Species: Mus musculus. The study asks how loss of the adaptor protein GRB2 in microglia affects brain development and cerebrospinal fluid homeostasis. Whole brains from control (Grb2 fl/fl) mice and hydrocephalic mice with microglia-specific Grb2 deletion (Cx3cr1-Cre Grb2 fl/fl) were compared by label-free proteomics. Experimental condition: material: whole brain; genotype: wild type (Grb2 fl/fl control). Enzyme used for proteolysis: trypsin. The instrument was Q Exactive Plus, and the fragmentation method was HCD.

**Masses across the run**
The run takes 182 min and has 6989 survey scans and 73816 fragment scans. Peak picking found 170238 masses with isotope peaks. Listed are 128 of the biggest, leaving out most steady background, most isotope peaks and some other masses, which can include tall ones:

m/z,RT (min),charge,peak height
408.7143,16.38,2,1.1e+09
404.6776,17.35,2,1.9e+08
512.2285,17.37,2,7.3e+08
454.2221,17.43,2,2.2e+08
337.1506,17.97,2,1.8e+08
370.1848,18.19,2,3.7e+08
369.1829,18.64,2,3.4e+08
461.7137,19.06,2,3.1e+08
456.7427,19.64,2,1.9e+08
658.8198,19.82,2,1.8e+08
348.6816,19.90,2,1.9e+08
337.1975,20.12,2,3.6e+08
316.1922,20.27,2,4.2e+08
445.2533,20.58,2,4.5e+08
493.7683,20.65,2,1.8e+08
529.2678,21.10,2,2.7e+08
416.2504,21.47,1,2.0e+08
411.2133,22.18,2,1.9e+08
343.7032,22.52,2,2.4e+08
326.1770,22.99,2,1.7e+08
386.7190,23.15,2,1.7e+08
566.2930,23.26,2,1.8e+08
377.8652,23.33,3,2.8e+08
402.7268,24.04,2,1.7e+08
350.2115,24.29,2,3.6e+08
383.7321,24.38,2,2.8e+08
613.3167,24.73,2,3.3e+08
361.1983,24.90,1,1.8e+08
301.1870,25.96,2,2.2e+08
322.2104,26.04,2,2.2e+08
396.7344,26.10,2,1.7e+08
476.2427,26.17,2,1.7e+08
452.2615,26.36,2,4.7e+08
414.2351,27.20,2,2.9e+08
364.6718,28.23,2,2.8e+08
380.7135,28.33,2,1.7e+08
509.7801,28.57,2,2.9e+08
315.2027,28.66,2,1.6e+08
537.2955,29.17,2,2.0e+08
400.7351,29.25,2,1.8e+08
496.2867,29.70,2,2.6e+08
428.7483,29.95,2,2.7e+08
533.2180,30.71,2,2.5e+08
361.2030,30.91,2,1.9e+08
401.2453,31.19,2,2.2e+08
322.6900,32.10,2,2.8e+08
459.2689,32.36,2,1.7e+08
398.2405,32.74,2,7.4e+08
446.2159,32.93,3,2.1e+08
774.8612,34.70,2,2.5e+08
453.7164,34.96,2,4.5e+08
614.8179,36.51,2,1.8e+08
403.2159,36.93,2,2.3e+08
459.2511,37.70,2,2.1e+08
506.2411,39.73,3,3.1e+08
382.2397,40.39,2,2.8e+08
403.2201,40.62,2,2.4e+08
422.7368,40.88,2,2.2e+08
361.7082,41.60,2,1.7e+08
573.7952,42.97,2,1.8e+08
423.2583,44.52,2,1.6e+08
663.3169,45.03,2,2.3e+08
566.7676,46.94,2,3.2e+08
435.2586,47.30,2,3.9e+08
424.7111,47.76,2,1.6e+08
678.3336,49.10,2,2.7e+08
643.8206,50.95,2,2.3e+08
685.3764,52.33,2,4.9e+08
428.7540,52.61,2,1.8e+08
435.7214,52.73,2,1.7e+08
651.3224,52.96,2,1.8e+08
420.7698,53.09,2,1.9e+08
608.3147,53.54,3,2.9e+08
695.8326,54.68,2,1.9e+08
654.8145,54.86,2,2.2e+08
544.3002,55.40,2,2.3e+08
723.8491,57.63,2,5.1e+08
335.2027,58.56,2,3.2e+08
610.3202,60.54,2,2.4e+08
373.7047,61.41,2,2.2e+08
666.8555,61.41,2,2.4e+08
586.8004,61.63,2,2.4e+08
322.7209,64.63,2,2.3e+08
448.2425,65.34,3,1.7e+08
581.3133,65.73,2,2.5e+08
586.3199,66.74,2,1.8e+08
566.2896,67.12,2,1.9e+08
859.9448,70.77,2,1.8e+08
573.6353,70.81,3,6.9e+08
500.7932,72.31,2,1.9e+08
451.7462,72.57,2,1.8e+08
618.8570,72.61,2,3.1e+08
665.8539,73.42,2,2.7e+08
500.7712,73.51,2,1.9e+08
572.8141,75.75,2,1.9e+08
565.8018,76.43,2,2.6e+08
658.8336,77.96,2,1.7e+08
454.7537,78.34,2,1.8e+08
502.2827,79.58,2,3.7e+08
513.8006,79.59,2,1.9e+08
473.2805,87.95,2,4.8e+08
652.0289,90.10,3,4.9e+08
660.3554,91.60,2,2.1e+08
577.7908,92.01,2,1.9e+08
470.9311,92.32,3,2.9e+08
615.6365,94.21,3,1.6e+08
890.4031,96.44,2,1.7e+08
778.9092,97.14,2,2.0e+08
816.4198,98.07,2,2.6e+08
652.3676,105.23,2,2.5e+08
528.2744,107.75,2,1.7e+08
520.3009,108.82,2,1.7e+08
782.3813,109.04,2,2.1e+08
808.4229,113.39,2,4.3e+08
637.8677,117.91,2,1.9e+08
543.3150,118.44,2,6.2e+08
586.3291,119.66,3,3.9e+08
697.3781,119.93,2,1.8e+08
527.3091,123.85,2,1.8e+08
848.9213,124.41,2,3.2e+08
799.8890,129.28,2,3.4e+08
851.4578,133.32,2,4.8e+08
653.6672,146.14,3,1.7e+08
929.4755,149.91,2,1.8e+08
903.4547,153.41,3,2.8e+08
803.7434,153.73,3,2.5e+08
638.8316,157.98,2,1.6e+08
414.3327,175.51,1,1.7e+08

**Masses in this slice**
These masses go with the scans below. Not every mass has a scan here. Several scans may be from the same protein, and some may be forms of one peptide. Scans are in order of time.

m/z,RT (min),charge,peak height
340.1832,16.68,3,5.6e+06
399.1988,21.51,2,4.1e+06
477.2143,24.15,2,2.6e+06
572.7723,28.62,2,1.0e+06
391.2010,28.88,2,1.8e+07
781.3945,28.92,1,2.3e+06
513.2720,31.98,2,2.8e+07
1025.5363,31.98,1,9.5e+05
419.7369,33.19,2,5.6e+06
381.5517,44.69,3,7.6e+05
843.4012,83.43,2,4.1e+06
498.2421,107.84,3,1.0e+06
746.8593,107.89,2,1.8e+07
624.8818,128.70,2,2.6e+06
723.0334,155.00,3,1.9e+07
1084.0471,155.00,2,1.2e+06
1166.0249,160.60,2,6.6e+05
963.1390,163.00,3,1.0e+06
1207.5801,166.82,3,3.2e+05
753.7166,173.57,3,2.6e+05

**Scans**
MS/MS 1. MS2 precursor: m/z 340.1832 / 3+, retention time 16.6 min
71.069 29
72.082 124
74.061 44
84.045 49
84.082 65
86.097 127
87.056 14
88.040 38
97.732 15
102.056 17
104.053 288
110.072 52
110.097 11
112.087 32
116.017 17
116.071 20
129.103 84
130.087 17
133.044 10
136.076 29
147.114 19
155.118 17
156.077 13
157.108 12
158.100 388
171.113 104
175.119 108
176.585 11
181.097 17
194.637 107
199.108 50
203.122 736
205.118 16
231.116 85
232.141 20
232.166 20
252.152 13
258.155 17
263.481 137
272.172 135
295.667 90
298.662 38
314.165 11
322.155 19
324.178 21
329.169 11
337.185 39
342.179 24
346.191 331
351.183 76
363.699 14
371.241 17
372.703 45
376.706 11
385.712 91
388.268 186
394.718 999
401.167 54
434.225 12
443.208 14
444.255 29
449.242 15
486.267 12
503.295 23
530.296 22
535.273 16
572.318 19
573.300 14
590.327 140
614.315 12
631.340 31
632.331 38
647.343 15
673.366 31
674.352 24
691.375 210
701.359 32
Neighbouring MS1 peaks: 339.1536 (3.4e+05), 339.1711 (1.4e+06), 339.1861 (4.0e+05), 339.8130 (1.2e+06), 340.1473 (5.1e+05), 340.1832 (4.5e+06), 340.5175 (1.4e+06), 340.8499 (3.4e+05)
Best candidate: MVAALQSGNK (35%); or MARKWNGR (15%)
More than one peptide fits the precursor and some of the fragments.
Protein: Olfactory receptor 5B21 (Or5b21, Q8VFX2), if the peptide is right
Fragments explained for the leading candidate:
y_1+: 147.11
y_1++: 74.06
y_8++: 394.72
y_8+++: 263.48
y_9++: 444.26
b_2+: 231.12
b_5+: 486.27
b_7+: 701.36
y_1-H2O+: 129.10
y_1-NH3+: 130.09
y_8-H2O++: 385.71
a_2+: 203.12
internal VA: 171.11
immonium V: 72.08
immonium Q-NH3: 84.05
immonium K-NH3: 84.08
immonium L/I: 86.10
immonium N: 87.06
immonium M: 104.05

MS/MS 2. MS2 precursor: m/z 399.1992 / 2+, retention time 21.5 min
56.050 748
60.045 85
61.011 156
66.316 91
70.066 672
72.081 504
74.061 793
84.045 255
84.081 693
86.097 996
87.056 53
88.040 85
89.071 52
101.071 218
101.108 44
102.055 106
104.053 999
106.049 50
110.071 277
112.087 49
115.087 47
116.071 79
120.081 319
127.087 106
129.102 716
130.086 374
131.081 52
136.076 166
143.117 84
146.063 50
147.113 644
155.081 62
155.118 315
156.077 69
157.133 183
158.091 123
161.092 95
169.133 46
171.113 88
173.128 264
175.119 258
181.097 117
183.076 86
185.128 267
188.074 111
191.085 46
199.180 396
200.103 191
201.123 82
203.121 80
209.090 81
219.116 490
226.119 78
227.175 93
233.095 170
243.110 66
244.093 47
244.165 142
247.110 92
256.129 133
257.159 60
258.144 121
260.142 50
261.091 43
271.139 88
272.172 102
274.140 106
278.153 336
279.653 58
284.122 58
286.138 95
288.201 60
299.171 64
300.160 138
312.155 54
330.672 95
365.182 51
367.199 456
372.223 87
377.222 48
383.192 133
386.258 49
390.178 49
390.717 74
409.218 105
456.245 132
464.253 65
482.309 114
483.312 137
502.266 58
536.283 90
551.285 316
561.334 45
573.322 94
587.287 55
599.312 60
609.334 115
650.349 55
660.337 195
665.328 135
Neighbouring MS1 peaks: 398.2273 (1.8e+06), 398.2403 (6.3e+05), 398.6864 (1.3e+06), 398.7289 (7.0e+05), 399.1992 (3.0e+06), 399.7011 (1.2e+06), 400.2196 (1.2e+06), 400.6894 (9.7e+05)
Best candidate: M(+15.99)VSSVMK (99%)
Protein: Neuron-specific calcium-binding protein hippocalcin (Hpca, P84075) (or a close relative)
Peaks accounted for:
y_1+: 147.11
y_2+: 278.15
y_3+: 377.22
y_4+: 464.25
y_5+: 551.29
y_6+: 650.35
b_2+: 247.11
y_1-H2O+: 129.10
y_1-NH3+: 130.09
y_2-H2O+: 260.14
b_5-CH4SO+: 456.25
b_6-CH4SO+: 587.29
a_2+: 219.12
precursor-CH4SO++: 367.20
internal VSS-H2O: 256.13
internal VSS: 274.14
immonium S: 60.05
immonium V: 72.08
immonium K-NH3: 84.08
immonium K: 101.11
immonium M: 104.05

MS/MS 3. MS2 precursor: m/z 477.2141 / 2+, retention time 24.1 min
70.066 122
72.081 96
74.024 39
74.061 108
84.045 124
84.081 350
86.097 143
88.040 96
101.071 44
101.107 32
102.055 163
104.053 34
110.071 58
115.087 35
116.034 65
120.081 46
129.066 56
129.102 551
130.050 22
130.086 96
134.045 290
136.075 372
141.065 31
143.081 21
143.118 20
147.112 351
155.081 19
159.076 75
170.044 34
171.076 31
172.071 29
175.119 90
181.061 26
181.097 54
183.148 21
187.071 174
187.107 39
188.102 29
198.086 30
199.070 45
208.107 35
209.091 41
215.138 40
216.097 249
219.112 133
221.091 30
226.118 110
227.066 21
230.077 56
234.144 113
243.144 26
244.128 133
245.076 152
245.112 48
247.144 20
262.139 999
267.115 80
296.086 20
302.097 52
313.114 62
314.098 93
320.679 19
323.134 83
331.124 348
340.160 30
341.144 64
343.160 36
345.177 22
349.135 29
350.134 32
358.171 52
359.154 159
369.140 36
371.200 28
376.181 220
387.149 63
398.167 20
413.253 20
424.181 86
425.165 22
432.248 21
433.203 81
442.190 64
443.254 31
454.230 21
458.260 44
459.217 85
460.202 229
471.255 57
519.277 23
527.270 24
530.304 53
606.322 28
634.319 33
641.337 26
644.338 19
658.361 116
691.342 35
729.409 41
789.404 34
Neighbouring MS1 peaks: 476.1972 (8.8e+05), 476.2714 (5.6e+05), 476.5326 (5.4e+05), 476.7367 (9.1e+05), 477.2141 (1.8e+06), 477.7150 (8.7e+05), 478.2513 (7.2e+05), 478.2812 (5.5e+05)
Best candidate: no confident match

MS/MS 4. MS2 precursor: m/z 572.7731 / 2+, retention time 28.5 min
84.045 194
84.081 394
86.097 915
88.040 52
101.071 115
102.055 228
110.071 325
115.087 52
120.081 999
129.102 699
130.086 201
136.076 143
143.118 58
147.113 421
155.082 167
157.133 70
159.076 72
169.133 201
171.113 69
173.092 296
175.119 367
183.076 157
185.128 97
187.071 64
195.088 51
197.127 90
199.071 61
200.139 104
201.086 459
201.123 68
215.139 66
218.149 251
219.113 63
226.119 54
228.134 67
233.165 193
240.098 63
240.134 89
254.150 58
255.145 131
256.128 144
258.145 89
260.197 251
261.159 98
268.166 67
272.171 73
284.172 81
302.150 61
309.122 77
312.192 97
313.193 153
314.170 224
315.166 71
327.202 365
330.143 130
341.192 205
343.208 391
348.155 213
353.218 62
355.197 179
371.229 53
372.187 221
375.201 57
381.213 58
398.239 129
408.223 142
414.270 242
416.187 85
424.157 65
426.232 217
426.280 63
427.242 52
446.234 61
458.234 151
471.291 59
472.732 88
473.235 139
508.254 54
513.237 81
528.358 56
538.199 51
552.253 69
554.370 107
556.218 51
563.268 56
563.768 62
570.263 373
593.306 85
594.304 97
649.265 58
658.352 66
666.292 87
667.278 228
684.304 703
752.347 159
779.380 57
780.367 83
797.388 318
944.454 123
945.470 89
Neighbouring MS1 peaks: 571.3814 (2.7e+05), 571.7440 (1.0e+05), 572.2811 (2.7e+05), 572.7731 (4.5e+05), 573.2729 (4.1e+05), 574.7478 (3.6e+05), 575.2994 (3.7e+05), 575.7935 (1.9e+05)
Best candidate: EAFLNGGDGHK (99%)
Protein: Cell adhesion molecule 4 (Cadm4, Q8R464)
Peaks accounted for:
y_1+: 147.11
y_2+: 284.17
y_3+: 341.19
y_5+: 513.24
y_6+: 570.26
y_7+: 684.30
y_8+: 797.39
y_9+: 944.45
y_9++: 472.73
y_10++: 508.25
b_2+: 201.09
b_3+: 348.16
y_1-H2O+: 129.10
y_1-NH3+: 130.09
y_6-H2O+: 552.25
y_7-H2O+: 666.29
y_7-NH3+: 667.28
y_8-H2O+: 779.38
y_8-NH3+: 780.37
b_2-H2O+: 183.08
b_3-H2O+: 330.14
a_1+: 102.06
a_2+: 173.09
precursor-H2O++: 563.77
internal GH: 195.09
internal LN-CO: 200.14
internal AF: 219.11
internal LN: 228.13
internal FL-CO: 233.17
internal FL: 261.16
internal FLN: 375.20
immonium E-H2O: 84.05
immonium K-NH3: 84.08
immonium L/I: 86.10
immonium D: 88.04
immonium H: 110.07
immonium F: 120.08

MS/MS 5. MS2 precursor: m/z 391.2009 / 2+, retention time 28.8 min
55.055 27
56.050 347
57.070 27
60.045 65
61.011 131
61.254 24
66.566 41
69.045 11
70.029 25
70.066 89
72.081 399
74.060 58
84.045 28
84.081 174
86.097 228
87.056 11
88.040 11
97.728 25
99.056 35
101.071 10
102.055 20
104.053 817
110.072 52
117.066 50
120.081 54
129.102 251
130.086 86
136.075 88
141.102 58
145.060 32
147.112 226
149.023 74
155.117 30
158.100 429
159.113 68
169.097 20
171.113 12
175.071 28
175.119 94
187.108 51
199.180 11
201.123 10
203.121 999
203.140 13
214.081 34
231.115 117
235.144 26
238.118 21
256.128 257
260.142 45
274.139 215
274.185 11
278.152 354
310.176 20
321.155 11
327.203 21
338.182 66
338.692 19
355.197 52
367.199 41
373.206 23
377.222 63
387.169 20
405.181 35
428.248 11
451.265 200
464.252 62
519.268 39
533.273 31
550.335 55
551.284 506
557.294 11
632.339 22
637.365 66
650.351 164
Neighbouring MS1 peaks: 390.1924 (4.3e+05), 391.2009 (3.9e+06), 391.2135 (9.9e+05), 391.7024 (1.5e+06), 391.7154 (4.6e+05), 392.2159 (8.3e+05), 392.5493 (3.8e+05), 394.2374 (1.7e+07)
Compared with scan 2, the neutral mass is about 16.00 Da lighter. Recurring here: that scan's y_1+, y_2+, y_3+, y_4+, y_5+ and y_6+. Shifted by that mass: scan 2's b_2+ to 231.12.
Best candidate: MVSSVMK (99%)
Protein: Neuron-specific calcium-binding protein hippocalcin (Hpca, P84075) (or a close relative)
Peaks accounted for:
y_1+: 147.11
y_2+: 278.15
y_3+: 377.22
y_4+: 464.25
y_5+: 551.28
y_6+: 650.35
b_2+: 231.12
b_4+: 405.18
y_1-H2O+: 129.10
y_1-NH3+: 130.09
y_2-H2O+: 260.14
y_5-H2O+: 533.27
y_6-H2O+: 632.34
b_4-H2O+: 387.17
a_2+: 203.12
internal VS-CO: 159.11
internal VS-H2O: 169.10
internal SS: 175.07
internal VS: 187.11
internal VSS-H2O: 256.13
internal VSS: 274.14
internal VSSV: 373.21
immonium S: 60.05
immonium V: 72.08
immonium K-NH3: 84.08
immonium M: 104.05

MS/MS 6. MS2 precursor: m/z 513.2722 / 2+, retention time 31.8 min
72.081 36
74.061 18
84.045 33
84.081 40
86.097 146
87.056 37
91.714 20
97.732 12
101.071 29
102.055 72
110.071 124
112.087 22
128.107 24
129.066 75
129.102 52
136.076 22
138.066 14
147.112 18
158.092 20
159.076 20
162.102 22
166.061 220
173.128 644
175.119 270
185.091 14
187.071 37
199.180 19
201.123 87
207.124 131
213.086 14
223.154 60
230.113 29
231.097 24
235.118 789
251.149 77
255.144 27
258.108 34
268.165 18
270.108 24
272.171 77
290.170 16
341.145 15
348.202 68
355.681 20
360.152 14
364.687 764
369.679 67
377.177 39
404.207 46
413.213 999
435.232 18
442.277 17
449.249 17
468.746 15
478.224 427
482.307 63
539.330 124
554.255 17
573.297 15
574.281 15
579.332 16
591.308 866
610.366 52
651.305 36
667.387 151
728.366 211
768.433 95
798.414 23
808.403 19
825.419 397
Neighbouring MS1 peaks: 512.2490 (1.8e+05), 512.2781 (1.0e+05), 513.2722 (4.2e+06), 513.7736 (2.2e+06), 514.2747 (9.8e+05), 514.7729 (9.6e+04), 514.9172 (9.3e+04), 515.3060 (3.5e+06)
Best candidate: AGETGAGPLPR (99%)
Protein: Dystrophia myotonica WD repeat-containing protein (Dmwd, Q08274)
Peaks accounted for:
y_1+: 175.12
y_2+: 272.17
y_4+: 482.31
y_5+: 539.33
y_6+: 610.37
y_7+: 667.39
y_8+: 768.43
b_2+: 129.07
b_3+: 258.11
y_1-NH3+: 158.09
y_2-NH3+: 255.14
y_10-H2O++: 468.75
b_4-H2O+: 341.15
a_2+: 101.07
a_3+: 230.11
immonium T: 74.06
immonium E-H2O: 84.05
immonium L/I: 86.10
immonium E: 102.06
immonium R-NH3: 112.09
Likely interfering peptide: SIPHITSDR/2 at m/z 513.27, with b_2+ 201.12, y_3+ 377.18, b_4+ 435.23, y_4+ 478.22, y_5+ 591.31, y_6+ 728.37, y_7+ 825.42

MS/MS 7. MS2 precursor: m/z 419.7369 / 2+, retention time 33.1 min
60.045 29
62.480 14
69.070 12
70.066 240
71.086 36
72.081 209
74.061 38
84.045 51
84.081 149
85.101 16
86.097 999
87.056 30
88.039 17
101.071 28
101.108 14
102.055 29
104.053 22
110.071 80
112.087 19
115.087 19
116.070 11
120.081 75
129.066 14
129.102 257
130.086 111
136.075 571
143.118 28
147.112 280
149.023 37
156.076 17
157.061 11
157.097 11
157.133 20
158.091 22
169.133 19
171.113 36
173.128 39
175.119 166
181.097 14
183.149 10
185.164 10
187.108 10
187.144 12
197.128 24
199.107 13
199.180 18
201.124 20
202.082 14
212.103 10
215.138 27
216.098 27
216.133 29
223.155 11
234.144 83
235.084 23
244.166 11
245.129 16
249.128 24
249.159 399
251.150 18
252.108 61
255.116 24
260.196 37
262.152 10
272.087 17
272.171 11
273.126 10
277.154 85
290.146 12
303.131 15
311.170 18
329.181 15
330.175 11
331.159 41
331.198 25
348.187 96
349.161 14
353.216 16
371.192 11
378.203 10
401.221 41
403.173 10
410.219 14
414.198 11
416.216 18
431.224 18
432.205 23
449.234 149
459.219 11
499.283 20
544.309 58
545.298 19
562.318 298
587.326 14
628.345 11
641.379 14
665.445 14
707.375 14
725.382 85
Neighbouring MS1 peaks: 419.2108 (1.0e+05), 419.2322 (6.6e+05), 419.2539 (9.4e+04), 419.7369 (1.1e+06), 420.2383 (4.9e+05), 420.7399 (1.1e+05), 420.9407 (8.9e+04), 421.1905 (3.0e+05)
Best candidate: LYLTNSK (99%)
Protein: AP-3 complex subunit beta-2 (Ap3b2, Q9JME5) (or a close relative)
Peaks accounted for:
y_1+: 147.11
y_2+: 234.14
y_3+: 348.19
y_4+: 449.23
y_5+: 562.32
y_6+: 725.38
b_2+: 277.15
y_1-H2O+: 129.10
y_1-NH3+: 130.09
y_2-H2O+: 216.13
y_3-H2O+: 330.18
y_3-NH3+: 331.16
y_4-H2O+: 431.22
y_4-NH3+: 432.21
y_5-H2O+: 544.31
y_6-H2O+: 707.38
a_2+: 249.16
internal LT-CO: 187.14
internal LT-H2O: 197.13
internal NS: 202.08
internal LT: 215.14
internal TN: 216.10
internal TNS: 303.13
internal LTN-H2O: 311.17
internal LTN: 329.18
internal YLT: 378.20
internal LTNS: 416.22
immonium S: 60.05
immonium T: 74.06
immonium K-NH3: 84.08
immonium L/I: 86.10
immonium N: 87.06
immonium K: 101.11
immonium Y: 136.08

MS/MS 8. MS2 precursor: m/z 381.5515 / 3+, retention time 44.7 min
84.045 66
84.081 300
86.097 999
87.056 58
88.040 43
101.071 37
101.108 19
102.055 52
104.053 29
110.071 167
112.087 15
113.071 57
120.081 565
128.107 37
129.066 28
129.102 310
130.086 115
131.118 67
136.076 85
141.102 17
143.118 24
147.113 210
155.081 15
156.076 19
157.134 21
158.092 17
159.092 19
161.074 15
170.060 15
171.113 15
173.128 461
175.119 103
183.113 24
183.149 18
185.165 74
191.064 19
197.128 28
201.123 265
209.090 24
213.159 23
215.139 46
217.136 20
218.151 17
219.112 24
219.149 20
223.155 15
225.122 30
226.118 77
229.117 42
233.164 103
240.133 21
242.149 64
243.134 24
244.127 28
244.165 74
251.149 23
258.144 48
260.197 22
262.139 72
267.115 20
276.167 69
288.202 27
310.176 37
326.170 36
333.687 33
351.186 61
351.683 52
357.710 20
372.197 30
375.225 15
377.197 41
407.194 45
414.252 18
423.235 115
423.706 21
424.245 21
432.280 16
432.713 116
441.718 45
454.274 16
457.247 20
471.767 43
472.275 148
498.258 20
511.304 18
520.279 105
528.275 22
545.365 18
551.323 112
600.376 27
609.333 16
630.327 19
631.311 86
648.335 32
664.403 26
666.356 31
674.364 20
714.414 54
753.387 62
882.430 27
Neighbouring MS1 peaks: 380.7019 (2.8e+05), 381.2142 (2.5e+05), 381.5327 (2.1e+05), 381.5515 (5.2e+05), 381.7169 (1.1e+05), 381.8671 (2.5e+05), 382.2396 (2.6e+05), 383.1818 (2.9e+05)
Best candidate: SIDLNKPIDK (99%)
Protein: Dystrophia myotonica WD repeat-containing protein (Dmwd, Q08274)
Peaks accounted for:
y_1+: 147.11
y_2+: 262.14
y_3+: 375.23
y_4+: 472.28
y_5+: 600.38
y_6+: 714.41
y_6++: 357.71
y_7++: 414.25
y_8++: 471.77
b_2+: 201.12
y_1-H2O+: 129.10
y_1-NH3+: 130.09
y_2-H2O+: 244.13
b_2-H2O+: 183.11
a_2+: 173.13
internal PID: 326.17
immonium K-NH3: 84.08
immonium L/I: 86.10
immonium N: 87.06
immonium D: 88.04
immonium K: 101.11

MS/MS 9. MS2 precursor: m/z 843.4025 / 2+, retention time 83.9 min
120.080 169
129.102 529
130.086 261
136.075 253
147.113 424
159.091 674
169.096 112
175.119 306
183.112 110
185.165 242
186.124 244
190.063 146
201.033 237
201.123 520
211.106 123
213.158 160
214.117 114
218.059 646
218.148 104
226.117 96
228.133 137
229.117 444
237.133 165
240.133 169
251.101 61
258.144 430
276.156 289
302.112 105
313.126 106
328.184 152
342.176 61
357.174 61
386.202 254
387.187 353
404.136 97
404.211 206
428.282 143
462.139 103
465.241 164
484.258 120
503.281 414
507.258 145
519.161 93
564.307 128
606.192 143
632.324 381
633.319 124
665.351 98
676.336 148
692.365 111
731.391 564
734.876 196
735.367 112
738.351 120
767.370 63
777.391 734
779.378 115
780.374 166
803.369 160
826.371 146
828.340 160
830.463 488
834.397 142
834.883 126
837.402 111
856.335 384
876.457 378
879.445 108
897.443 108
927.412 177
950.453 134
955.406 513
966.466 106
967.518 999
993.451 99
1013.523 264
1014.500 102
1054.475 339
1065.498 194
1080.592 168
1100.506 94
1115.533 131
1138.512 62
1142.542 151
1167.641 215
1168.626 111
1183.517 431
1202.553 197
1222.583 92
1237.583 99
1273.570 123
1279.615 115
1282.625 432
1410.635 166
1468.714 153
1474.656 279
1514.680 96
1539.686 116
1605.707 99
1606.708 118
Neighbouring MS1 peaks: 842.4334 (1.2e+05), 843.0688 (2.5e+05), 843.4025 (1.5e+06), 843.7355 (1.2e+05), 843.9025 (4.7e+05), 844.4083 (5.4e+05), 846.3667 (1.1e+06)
Best candidate: GC(+57.02)WDSIHVVEVQEK (99%)
Protein: F-actin-capping protein subunit beta (Capzb, P47757)
Peaks accounted for:
y_1+: 147.11
y_2+: 276.16
y_3+: 404.21
y_4+: 503.28
y_5+: 632.32
y_6+: 731.39
y_7+: 830.46
y_8+: 967.52
y_8++: 484.26
y_9+: 1080.59
y_10+: 1167.64
y_12+: 1468.71
y_12++: 734.88
b_2+: 218.06
b_3+: 404.14
b_4+: 519.16
b_5+: 606.19
b_7+: 856.34
b_8+: 955.41
b_9+: 1054.48
b_10+: 1183.52
b_12+: 1410.64
b_13+: 1539.69
y_1-H2O+: 129.10
y_1-NH3+: 130.09
y_2-H2O+: 258.14
y_3-H2O+: 386.20
y_3-NH3+: 387.19
y_11-NH3++: 633.32
a_2+: 190.06
a_7+: 828.34
a_8+: 927.41
precursor-H2O++: 834.40
precursor-NH3++: 834.88
internal SI-H2O: 183.11
internal SI: 201.12
internal VE-H2O: 211.11
internal VQ: 228.13
internal VE: 229.12
internal HV: 237.13
internal WD: 302.11
internal VVE: 328.18
internal EVQ: 357.17
internal HVVE: 465.24
immonium W: 159.09

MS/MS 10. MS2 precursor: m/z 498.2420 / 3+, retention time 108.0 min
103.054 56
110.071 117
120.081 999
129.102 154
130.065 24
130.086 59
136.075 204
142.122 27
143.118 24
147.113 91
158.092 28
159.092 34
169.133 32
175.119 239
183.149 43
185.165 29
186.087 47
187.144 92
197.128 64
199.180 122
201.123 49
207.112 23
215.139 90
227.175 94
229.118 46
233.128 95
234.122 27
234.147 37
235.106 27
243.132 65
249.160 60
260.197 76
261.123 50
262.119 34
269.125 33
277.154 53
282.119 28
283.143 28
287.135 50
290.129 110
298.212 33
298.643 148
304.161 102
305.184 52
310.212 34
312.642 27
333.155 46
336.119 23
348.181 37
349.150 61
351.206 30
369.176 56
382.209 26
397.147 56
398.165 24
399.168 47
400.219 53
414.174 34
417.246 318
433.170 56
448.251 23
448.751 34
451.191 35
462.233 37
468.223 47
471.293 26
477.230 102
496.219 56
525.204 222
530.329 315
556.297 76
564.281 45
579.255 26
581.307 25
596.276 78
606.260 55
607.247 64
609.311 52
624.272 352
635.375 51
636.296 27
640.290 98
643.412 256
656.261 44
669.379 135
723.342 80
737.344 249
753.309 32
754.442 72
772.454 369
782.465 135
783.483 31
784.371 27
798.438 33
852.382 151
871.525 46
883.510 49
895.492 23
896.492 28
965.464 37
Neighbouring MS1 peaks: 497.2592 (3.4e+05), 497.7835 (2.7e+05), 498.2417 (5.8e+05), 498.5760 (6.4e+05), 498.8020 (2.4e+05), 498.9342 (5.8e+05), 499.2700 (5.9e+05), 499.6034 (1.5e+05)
Best candidate: IYANFFPYGDASK (99%)
Protein: Neuron-specific calcium-binding protein hippocalcin (Hpca, P84075) (or a close relative)
Peaks accounted for:
y_1+: 147.11
y_2+: 234.15
y_3+: 305.18
y_5+: 477.23
y_6+: 640.29
y_7+: 737.34
y_7++: 369.18
b_2+: 277.15
b_4+: 462.23
y_1-H2O+: 129.10
y_1-NH3+: 130.09
a_2+: 249.16
internal ANF: 333.16
internal YGD: 336.12
internal YAN: 349.15
internal PYGD: 433.17
internal YANF: 496.22
immonium F: 120.08
immonium Y: 136.08
Likely interfering peptide: SGHDQVVELLLER/3 at m/z 498.94, with y_1+ 175.12, b_3+ 282.12, y_2+ 304.16, b_4+ 397.15, y_3+ 417.25, b_5+ 525.20, y_4+ 530.33, b_6+ 624.27, y_5+ 643.41, b_7+ 723.34, y_6+ 772.45, b_8+ 852.38, y_7+ 871.53, b_9+ 965.46

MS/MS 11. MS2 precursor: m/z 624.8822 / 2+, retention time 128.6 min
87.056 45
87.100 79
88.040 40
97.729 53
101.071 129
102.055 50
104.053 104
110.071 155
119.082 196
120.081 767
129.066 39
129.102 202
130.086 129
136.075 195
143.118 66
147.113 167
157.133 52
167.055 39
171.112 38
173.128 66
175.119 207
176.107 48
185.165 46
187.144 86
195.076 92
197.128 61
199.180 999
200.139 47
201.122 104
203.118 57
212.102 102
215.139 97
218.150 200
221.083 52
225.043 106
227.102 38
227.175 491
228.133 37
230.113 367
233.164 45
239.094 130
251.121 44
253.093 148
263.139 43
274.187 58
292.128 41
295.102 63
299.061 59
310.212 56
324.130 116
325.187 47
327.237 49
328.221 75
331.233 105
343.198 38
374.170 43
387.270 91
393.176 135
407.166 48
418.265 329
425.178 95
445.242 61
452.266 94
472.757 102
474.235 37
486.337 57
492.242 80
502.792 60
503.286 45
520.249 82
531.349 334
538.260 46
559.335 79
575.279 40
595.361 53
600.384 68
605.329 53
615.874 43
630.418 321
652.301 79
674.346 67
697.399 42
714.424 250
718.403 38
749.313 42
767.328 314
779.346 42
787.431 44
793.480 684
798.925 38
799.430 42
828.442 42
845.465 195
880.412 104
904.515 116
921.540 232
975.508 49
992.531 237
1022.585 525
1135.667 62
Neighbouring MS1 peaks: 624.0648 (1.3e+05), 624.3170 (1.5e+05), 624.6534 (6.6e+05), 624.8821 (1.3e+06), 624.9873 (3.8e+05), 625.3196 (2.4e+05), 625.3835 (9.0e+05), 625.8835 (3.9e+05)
Best candidate: LLTQYVLSLAK (99%)
Protein: AP-3 complex subunit beta-2 (Ap3b2, Q9JME5)
Peaks accounted for:
y_1+: 147.11
y_2+: 218.15
y_3+: 331.23
y_4+: 418.27
y_5+: 531.35
y_6+: 630.42
y_7+: 793.48
y_8+: 921.54
y_9+: 1022.59
y_10+: 1135.67
b_2+: 227.18
b_3+: 328.22
y_1-H2O+: 129.10
y_1-NH3+: 130.09
y_2-H2O+: 200.14
y_2-NH3+: 201.12
y_8-NH3+: 904.52
y_8-H2O++: 452.27
y_9-H2O++: 502.79
y_9-NH3++: 503.29
y_10-H2O++: 559.34
b_3-H2O+: 310.21
a_2+: 199.18
precursor-H2O++: 615.87
internal LT-CO: 187.14
internal LT-H2O: 197.13
internal TQ-H2O: 212.10
internal LT: 215.14
internal TQ: 230.11
internal YV: 263.14
internal QY: 292.13
internal LTQ-H2O: 325.19
internal LTQ: 343.20
internal TQY: 393.18
internal TQYV: 492.24
immonium Q: 101.07
immonium Y: 136.08
Likely interfering peptide: DHATLNDIFMNNVIVR/3 at m/z 624.65, with y_1+ 175.12, b_2+ 253.09, y_2+ 274.19, b_3+ 324.13, y_3+ 387.27, b_4+ 425.18, y_4+ 486.34, b_5+ 538.26, y_5+ 600.38, b_6+ 652.30, y_6+ 714.42, b_7+ 767.33, y_7+ 845.47, b_8+ 880.41, y_8+ 992.53

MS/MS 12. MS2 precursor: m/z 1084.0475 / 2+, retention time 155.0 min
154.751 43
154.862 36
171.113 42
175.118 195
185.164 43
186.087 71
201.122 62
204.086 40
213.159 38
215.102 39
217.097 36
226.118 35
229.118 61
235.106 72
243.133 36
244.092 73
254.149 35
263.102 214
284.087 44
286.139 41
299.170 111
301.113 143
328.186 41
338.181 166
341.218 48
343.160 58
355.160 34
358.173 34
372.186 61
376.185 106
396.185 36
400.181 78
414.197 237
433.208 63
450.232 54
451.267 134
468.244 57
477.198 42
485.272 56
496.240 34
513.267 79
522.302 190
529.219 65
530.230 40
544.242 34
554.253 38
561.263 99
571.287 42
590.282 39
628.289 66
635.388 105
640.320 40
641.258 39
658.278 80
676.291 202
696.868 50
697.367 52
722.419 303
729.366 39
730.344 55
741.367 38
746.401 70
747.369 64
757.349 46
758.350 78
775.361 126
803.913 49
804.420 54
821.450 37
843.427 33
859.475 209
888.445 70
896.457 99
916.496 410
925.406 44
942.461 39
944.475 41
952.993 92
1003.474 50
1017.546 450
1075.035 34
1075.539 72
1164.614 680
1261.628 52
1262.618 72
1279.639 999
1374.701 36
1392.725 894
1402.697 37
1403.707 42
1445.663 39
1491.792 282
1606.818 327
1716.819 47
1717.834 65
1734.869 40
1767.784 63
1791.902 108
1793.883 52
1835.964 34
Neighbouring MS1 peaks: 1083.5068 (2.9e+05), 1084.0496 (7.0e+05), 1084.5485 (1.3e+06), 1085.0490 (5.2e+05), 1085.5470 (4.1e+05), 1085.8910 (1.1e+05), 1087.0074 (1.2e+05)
Best candidate: FDLGQDVIDFTGHSLALYR (99%)
Protein: Rab GDP dissociation inhibitor beta (Gdi2, Q61598)
Peaks accounted for:
y_1+: 175.12
y_2+: 338.18
y_3+: 451.27
y_4+: 522.30
y_5+: 635.39
y_6+: 722.42
y_7+: 859.48
y_8+: 916.50
y_9+: 1017.55
y_10+: 1164.61
y_11+: 1279.64
y_11++: 640.32
y_12+: 1392.73
y_12++: 696.87
y_13+: 1491.79
y_13++: 746.40
y_14+: 1606.82
y_14++: 803.91
y_15+: 1734.87
y_16+: 1791.90
y_16++: 896.46
y_17++: 952.99
b_2+: 263.10
b_3+: 376.19
b_4+: 433.21
b_5+: 561.26
b_6+: 676.29
b_7+: 775.36
b_8+: 888.45
b_9+: 1003.47
b_13+: 1445.66
b_16+: 1716.82
y_11-H2O+: 1261.63
y_11-NH3+: 1262.62
y_12-H2O+: 1374.70
y_17-NH3++: 944.48
b_3-H2O+: 358.17
b_5-NH3+: 544.24
b_6-H2O+: 658.28
b_7-H2O+: 757.35
a_2+: 235.11
a_7+: 747.37
precursor-H2O++: 1075.04
internal LG: 171.11
internal VI-CO: 185.16
internal GQ: 186.09
internal SL: 201.12
internal VI: 213.16
internal DV: 215.10
internal DL: 229.12
internal QD: 244.09
internal DLG: 286.14
internal LGQ: 299.17
internal GQD: 301.11
internal DVI: 328.19
internal QDV: 343.16
internal GQDV: 400.18
internal DLGQ: 414.20
y_12++ 13C: 697.37
y_14++ 13C: 804.42
precursor-H2O++ 13C: 1075.54
b_16+ 13C: 1717.83

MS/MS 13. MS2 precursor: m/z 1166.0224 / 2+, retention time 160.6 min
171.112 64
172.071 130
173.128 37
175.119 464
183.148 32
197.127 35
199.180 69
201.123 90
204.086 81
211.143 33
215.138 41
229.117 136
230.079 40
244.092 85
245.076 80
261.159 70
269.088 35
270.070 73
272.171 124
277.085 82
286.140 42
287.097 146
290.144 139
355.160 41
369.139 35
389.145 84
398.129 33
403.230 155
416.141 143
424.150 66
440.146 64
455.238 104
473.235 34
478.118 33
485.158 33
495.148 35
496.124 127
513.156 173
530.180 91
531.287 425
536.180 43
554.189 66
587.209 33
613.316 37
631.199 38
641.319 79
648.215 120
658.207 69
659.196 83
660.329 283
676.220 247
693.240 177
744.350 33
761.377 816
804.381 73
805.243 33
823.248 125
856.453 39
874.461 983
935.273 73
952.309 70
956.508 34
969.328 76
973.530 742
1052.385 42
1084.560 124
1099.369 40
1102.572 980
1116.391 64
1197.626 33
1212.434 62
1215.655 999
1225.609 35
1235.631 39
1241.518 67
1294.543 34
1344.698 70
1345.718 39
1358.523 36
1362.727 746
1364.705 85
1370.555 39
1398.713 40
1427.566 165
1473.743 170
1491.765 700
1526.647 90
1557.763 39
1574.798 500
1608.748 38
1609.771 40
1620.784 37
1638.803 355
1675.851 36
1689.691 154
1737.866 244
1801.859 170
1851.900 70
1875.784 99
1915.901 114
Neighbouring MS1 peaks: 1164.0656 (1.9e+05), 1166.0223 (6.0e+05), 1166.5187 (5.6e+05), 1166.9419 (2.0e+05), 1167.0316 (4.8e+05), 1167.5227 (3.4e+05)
Best candidate: NGDENYM(+15.99)EFLEVLTEQLDR (99%)
Protein: Solute carrier family 12 member 5 (Slc12a5, Q91V14)
Peaks accounted for:
y_1+: 175.12
y_2+: 290.14
y_3+: 403.23
y_4+: 531.29
y_5+: 660.33
y_6+: 761.38
y_7+: 874.46
y_8+: 973.53
y_9+: 1102.57
y_10+: 1215.66
y_11+: 1362.73
y_12+: 1491.77
y_13+: 1638.80
y_14+: 1801.86
y_15+: 1915.90
b_2+: 172.07
b_3+: 287.10
b_4+: 416.14
b_5+: 530.18
b_6+: 693.24
b_8+: 969.33
b_9+: 1116.39
b_11+: 1358.52
y_6-NH3+: 744.35
y_7-H2O+: 856.45
y_8-NH3+: 956.51
y_9-H2O+: 1084.56
y_11-H2O+: 1344.70
y_12-H2O+: 1473.74
y_13-CH4SO+: 1574.80
y_13-H2O+: 1620.78
y_14-CH4SO+: 1737.87
y_15-CH4SO+: 1851.90
b_3-H2O+: 269.09
b_3-NH3+: 270.07
b_4-H2O+: 398.13
b_5-NH3+: 513.16
b_6-NH3+: 676.22
b_7-NH3+: 823.25
b_8-NH3+: 952.31
b_9-NH3+: 1099.37
internal LT-H2O: 197.13
internal EV-CO: 201.12
internal LT: 215.14
internal EV: 229.12
internal EN: 244.09
internal DE: 245.08
internal FL: 261.16
internal M(+15.99)E: 277.09
internal M(+15.99)EF: 424.15
internal YM(+15.99)E: 440.15
internal ENYM(+15.99): 554.19

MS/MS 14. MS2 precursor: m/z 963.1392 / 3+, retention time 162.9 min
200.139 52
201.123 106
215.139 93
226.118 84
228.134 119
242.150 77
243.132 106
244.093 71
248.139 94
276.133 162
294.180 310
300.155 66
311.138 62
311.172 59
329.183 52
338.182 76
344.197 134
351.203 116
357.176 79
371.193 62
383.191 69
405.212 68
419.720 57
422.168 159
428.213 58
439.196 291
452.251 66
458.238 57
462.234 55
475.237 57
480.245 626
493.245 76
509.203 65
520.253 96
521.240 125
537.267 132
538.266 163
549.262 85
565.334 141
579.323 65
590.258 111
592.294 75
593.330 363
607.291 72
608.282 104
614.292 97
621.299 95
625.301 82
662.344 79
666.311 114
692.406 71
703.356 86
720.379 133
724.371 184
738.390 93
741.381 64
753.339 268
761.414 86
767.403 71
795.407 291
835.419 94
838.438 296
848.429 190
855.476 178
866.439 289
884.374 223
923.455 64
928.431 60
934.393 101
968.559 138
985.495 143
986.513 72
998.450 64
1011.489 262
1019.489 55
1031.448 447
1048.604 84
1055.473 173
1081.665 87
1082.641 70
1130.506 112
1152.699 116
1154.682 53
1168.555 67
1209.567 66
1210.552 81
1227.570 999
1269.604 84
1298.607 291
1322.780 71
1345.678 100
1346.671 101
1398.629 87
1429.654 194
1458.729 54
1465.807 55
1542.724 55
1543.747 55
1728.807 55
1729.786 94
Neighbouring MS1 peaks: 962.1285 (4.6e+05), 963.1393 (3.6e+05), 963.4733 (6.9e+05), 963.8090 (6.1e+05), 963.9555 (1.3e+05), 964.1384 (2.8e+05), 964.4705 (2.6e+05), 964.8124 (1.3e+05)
Best candidate: QFYVSIQPPVGELMAPVFMSENEFK (99%)
Protein: AP-3 complex subunit beta-2 (Ap3b2, Q9JME5)
Peaks accounted for:
y_2+: 294.18
y_4+: 537.27
y_5+: 666.31
y_6+: 753.34
y_7+: 884.37
y_8+: 1031.45
y_9+: 1130.51
y_10+: 1227.57
y_10++: 614.29
y_11+: 1298.61
y_12+: 1429.65
y_13+: 1542.72
y_15+: 1728.81
y_18++: 1011.49
b_2+: 276.13
b_3+: 439.20
b_4+: 538.27
b_5+: 625.30
b_6+: 738.39
b_7+: 866.44
b_12+: 1345.68
y_3-H2O+: 405.21
y_10-H2O+: 1209.57
y_10-NH3+: 1210.55
b_3-NH3+: 422.17
b_4-H2O+: 520.25
b_4-NH3+: 521.24
b_5-H2O+: 607.29
b_6-H2O+: 720.38
b_7-H2O+: 848.43
a_2+: 248.14
internal SI: 201.12
internal EL-CO: 215.14
internal QP: 226.12
internal IQ: 242.15
internal EL: 243.13
internal EN: 244.09
internal GEL: 300.16
internal FY: 311.14
internal SIQ-H2O: 311.17
internal SIQ: 329.18
internal PVF: 344.20
internal PPVG: 351.20
internal PVGE: 383.19
internal PVFM: 475.24
internal PPVGE: 480.25
internal PPVGEL: 593.33
b_12+ 13C: 1346.67

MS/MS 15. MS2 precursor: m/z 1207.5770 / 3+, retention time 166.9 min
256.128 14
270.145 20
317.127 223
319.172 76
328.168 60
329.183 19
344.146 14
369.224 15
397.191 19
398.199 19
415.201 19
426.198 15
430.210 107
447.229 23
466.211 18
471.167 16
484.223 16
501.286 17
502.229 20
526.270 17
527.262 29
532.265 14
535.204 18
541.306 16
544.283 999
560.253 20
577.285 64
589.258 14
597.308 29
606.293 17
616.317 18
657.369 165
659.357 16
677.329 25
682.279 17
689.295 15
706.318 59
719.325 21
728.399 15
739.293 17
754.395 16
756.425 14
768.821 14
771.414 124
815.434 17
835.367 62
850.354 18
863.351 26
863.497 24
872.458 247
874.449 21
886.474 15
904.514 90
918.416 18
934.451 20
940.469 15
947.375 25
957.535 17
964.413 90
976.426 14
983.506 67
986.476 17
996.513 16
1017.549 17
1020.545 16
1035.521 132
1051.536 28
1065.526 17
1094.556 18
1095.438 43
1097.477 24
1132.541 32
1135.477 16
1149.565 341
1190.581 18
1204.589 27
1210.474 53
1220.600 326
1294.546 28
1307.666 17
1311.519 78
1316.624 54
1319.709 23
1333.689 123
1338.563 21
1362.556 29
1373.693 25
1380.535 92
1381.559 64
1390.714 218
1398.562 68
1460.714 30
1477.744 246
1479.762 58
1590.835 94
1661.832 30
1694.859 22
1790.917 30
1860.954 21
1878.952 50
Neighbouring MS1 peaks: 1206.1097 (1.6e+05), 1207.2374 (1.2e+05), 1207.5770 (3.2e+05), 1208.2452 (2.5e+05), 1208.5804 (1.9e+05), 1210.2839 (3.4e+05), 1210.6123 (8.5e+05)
Best candidate: NMALFEEEMDTSPM(+15.99)VSSLLSGLANYTNLPQGSR selected as M+2 (90%)
Protein: Solute carrier family 12 member 5 (Slc12a5, Q91V14)
Peaks accounted for:
y_3+: 319.17
y_4+: 447.23
y_5+: 544.28
y_6+: 657.37
y_6++: 329.18
y_7+: 771.41
y_8+: 872.46
y_9+: 1035.52
y_10+: 1149.57
y_11+: 1220.60
y_12+: 1333.69
y_13+: 1390.71
y_14+: 1477.74
y_15+: 1590.84
y_17+: 1790.92
b_3+: 317.13
b_4+: 430.21
b_5+: 577.29
b_6+: 706.32
b_7+: 835.37
b_8+: 964.41
b_9+: 1095.44
b_10+: 1210.47
b_11+: 1311.52
b_12+: 1398.56
y_5-H2O+: 526.27
y_5-NH3+: 527.26
y_7-NH3+: 754.40
y_10-NH3+: 1132.54
y_13-NH3+: 1373.69
y_14-NH3+: 1460.71
y_18-NH3+: 1860.95
b_5-NH3+: 560.25
b_6-NH3+: 689.30
b_8-NH3+: 947.38
b_12-H2O+: 1380.54
internal FEEE: 535.20

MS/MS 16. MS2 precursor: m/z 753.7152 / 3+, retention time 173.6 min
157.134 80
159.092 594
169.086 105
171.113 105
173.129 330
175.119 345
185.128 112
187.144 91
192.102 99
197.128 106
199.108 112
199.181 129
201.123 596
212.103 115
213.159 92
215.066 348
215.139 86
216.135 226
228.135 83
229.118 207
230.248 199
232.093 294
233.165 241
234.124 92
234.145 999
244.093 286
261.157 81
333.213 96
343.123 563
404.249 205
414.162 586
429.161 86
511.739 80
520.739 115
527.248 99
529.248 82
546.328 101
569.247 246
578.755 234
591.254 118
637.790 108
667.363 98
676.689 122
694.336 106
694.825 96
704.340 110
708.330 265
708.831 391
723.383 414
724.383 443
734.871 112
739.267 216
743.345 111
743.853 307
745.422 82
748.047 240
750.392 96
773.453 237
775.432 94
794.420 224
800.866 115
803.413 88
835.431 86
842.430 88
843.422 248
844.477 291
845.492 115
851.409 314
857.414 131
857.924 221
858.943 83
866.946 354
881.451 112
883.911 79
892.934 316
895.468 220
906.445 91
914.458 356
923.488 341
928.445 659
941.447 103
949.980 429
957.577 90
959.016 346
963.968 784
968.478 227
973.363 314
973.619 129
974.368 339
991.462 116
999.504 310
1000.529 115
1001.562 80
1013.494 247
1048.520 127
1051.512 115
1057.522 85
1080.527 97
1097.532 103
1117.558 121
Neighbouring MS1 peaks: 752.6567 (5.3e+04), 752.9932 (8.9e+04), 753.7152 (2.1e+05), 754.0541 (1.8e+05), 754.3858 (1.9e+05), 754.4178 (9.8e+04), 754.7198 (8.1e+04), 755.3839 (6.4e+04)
Best candidate: GDQALS(+79.97)FLKDFLAGGIAAAVSK (65%)
Protein: ADP/ATP translocase 1 (Slc25a4, P48962), if the peptide is right
Peaks accounted for:
y_2+: 234.15
y_3+: 333.21
y_4+: 404.25
y_6+: 546.33
y_9+: 773.45
y_10+: 844.48
y_11+: 957.58
b_9++: 520.74
b_12++: 708.33
b_13++: 743.85
b_15++: 800.87
b_16++: 857.41
b_17++: 892.93
b_18++: 928.45
b_19++: 963.97
b_20++: 1013.49
y_2-H2O+: 216.14
b_9-H2O++: 511.74
b_10-H3PO4+: 1057.52
b_10-H2O++: 569.25
b_14-H3PO4++: 723.38
b_21-NH3++: 1048.52
precursor-NH3+++: 748.05
internal GGI: 228.14
b_12++ 13C: 708.83

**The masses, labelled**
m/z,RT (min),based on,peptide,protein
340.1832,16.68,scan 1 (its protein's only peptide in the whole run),MVAALQSGNK (only a guess),"Or5b21, if the peptide is right (rests on one peptide)"
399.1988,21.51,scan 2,M(+15.99)VSSVMK,Hpca (or a close relative)
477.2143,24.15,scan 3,unassigned,-
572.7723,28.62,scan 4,EAFLNGGDGHK,Cadm4
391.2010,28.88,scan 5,MVSSVMK,Hpca (or a close relative)
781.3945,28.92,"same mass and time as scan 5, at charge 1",MVSSVMK,Hpca (or a close relative)
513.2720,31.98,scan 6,AGETGAGPLPR,Dmwd
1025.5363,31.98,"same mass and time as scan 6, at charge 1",AGETGAGPLPR,Dmwd
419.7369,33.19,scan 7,LYLTNSK,Ap3b2 (or a close relative)
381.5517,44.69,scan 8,SIDLNKPIDK,Dmwd
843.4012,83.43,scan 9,GC(+57.02)WDSIHVVEVQEK,Capzb
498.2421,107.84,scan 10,IYANFFPYGDASK,Hpca (or a close relative)
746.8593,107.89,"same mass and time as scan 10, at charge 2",IYANFFPYGDASK,Hpca (or a close relative)
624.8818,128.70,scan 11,LLTQYVLSLAK,Ap3b2
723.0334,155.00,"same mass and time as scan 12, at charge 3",FDLGQDVIDFTGHSLALYR,Gdi2
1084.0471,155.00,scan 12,FDLGQDVIDFTGHSLALYR,Gdi2
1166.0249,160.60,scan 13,NGDENYM(+15.99)EFLEVLTEQLDR,Slc12a5
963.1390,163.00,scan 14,QFYVSIQPPVGELMAPVFMSENEFK,Ap3b2
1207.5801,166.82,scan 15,NMALFEEEMDTSPM(+15.99)VSSLLSGLANYTNLPQGSR selected as M+2,Slc12a5
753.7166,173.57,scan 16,GDQALS(+79.97)FLKDFLAGGIAAAVSK (uncertain),"Slc25a4, if the peptide is right"

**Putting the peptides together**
- Scans 2, 5 and 10: 2 peptides of Neuron-specific calcium-binding protein hippocalcin (Hpca, P84075). These scans cover residues 51-63 and 131-137 of its 193 residues. Each could also come from a close relative.
- Scans 6 and 8: 2 peptides of Dystrophia myotonica WD repeat-containing protein (Dmwd, Q08274). These scans cover residues 145-154 and 470-480 of its 665 residues.
- Scans 7, 11 and 14: 3 peptides of AP-3 complex subunit beta-2 (Ap3b2, Q9JME5). These scans cover residues 548-554, 558-568 and 959-983 of its 1082 residues. 1 of the peptides could also come from a close relative.
- Scans 13 and 15: 2 peptides of Solute carrier family 12 member 5 (Slc12a5, Q91V14). These scans cover residues 67-99 and 1104-1122 of its 1138 residues.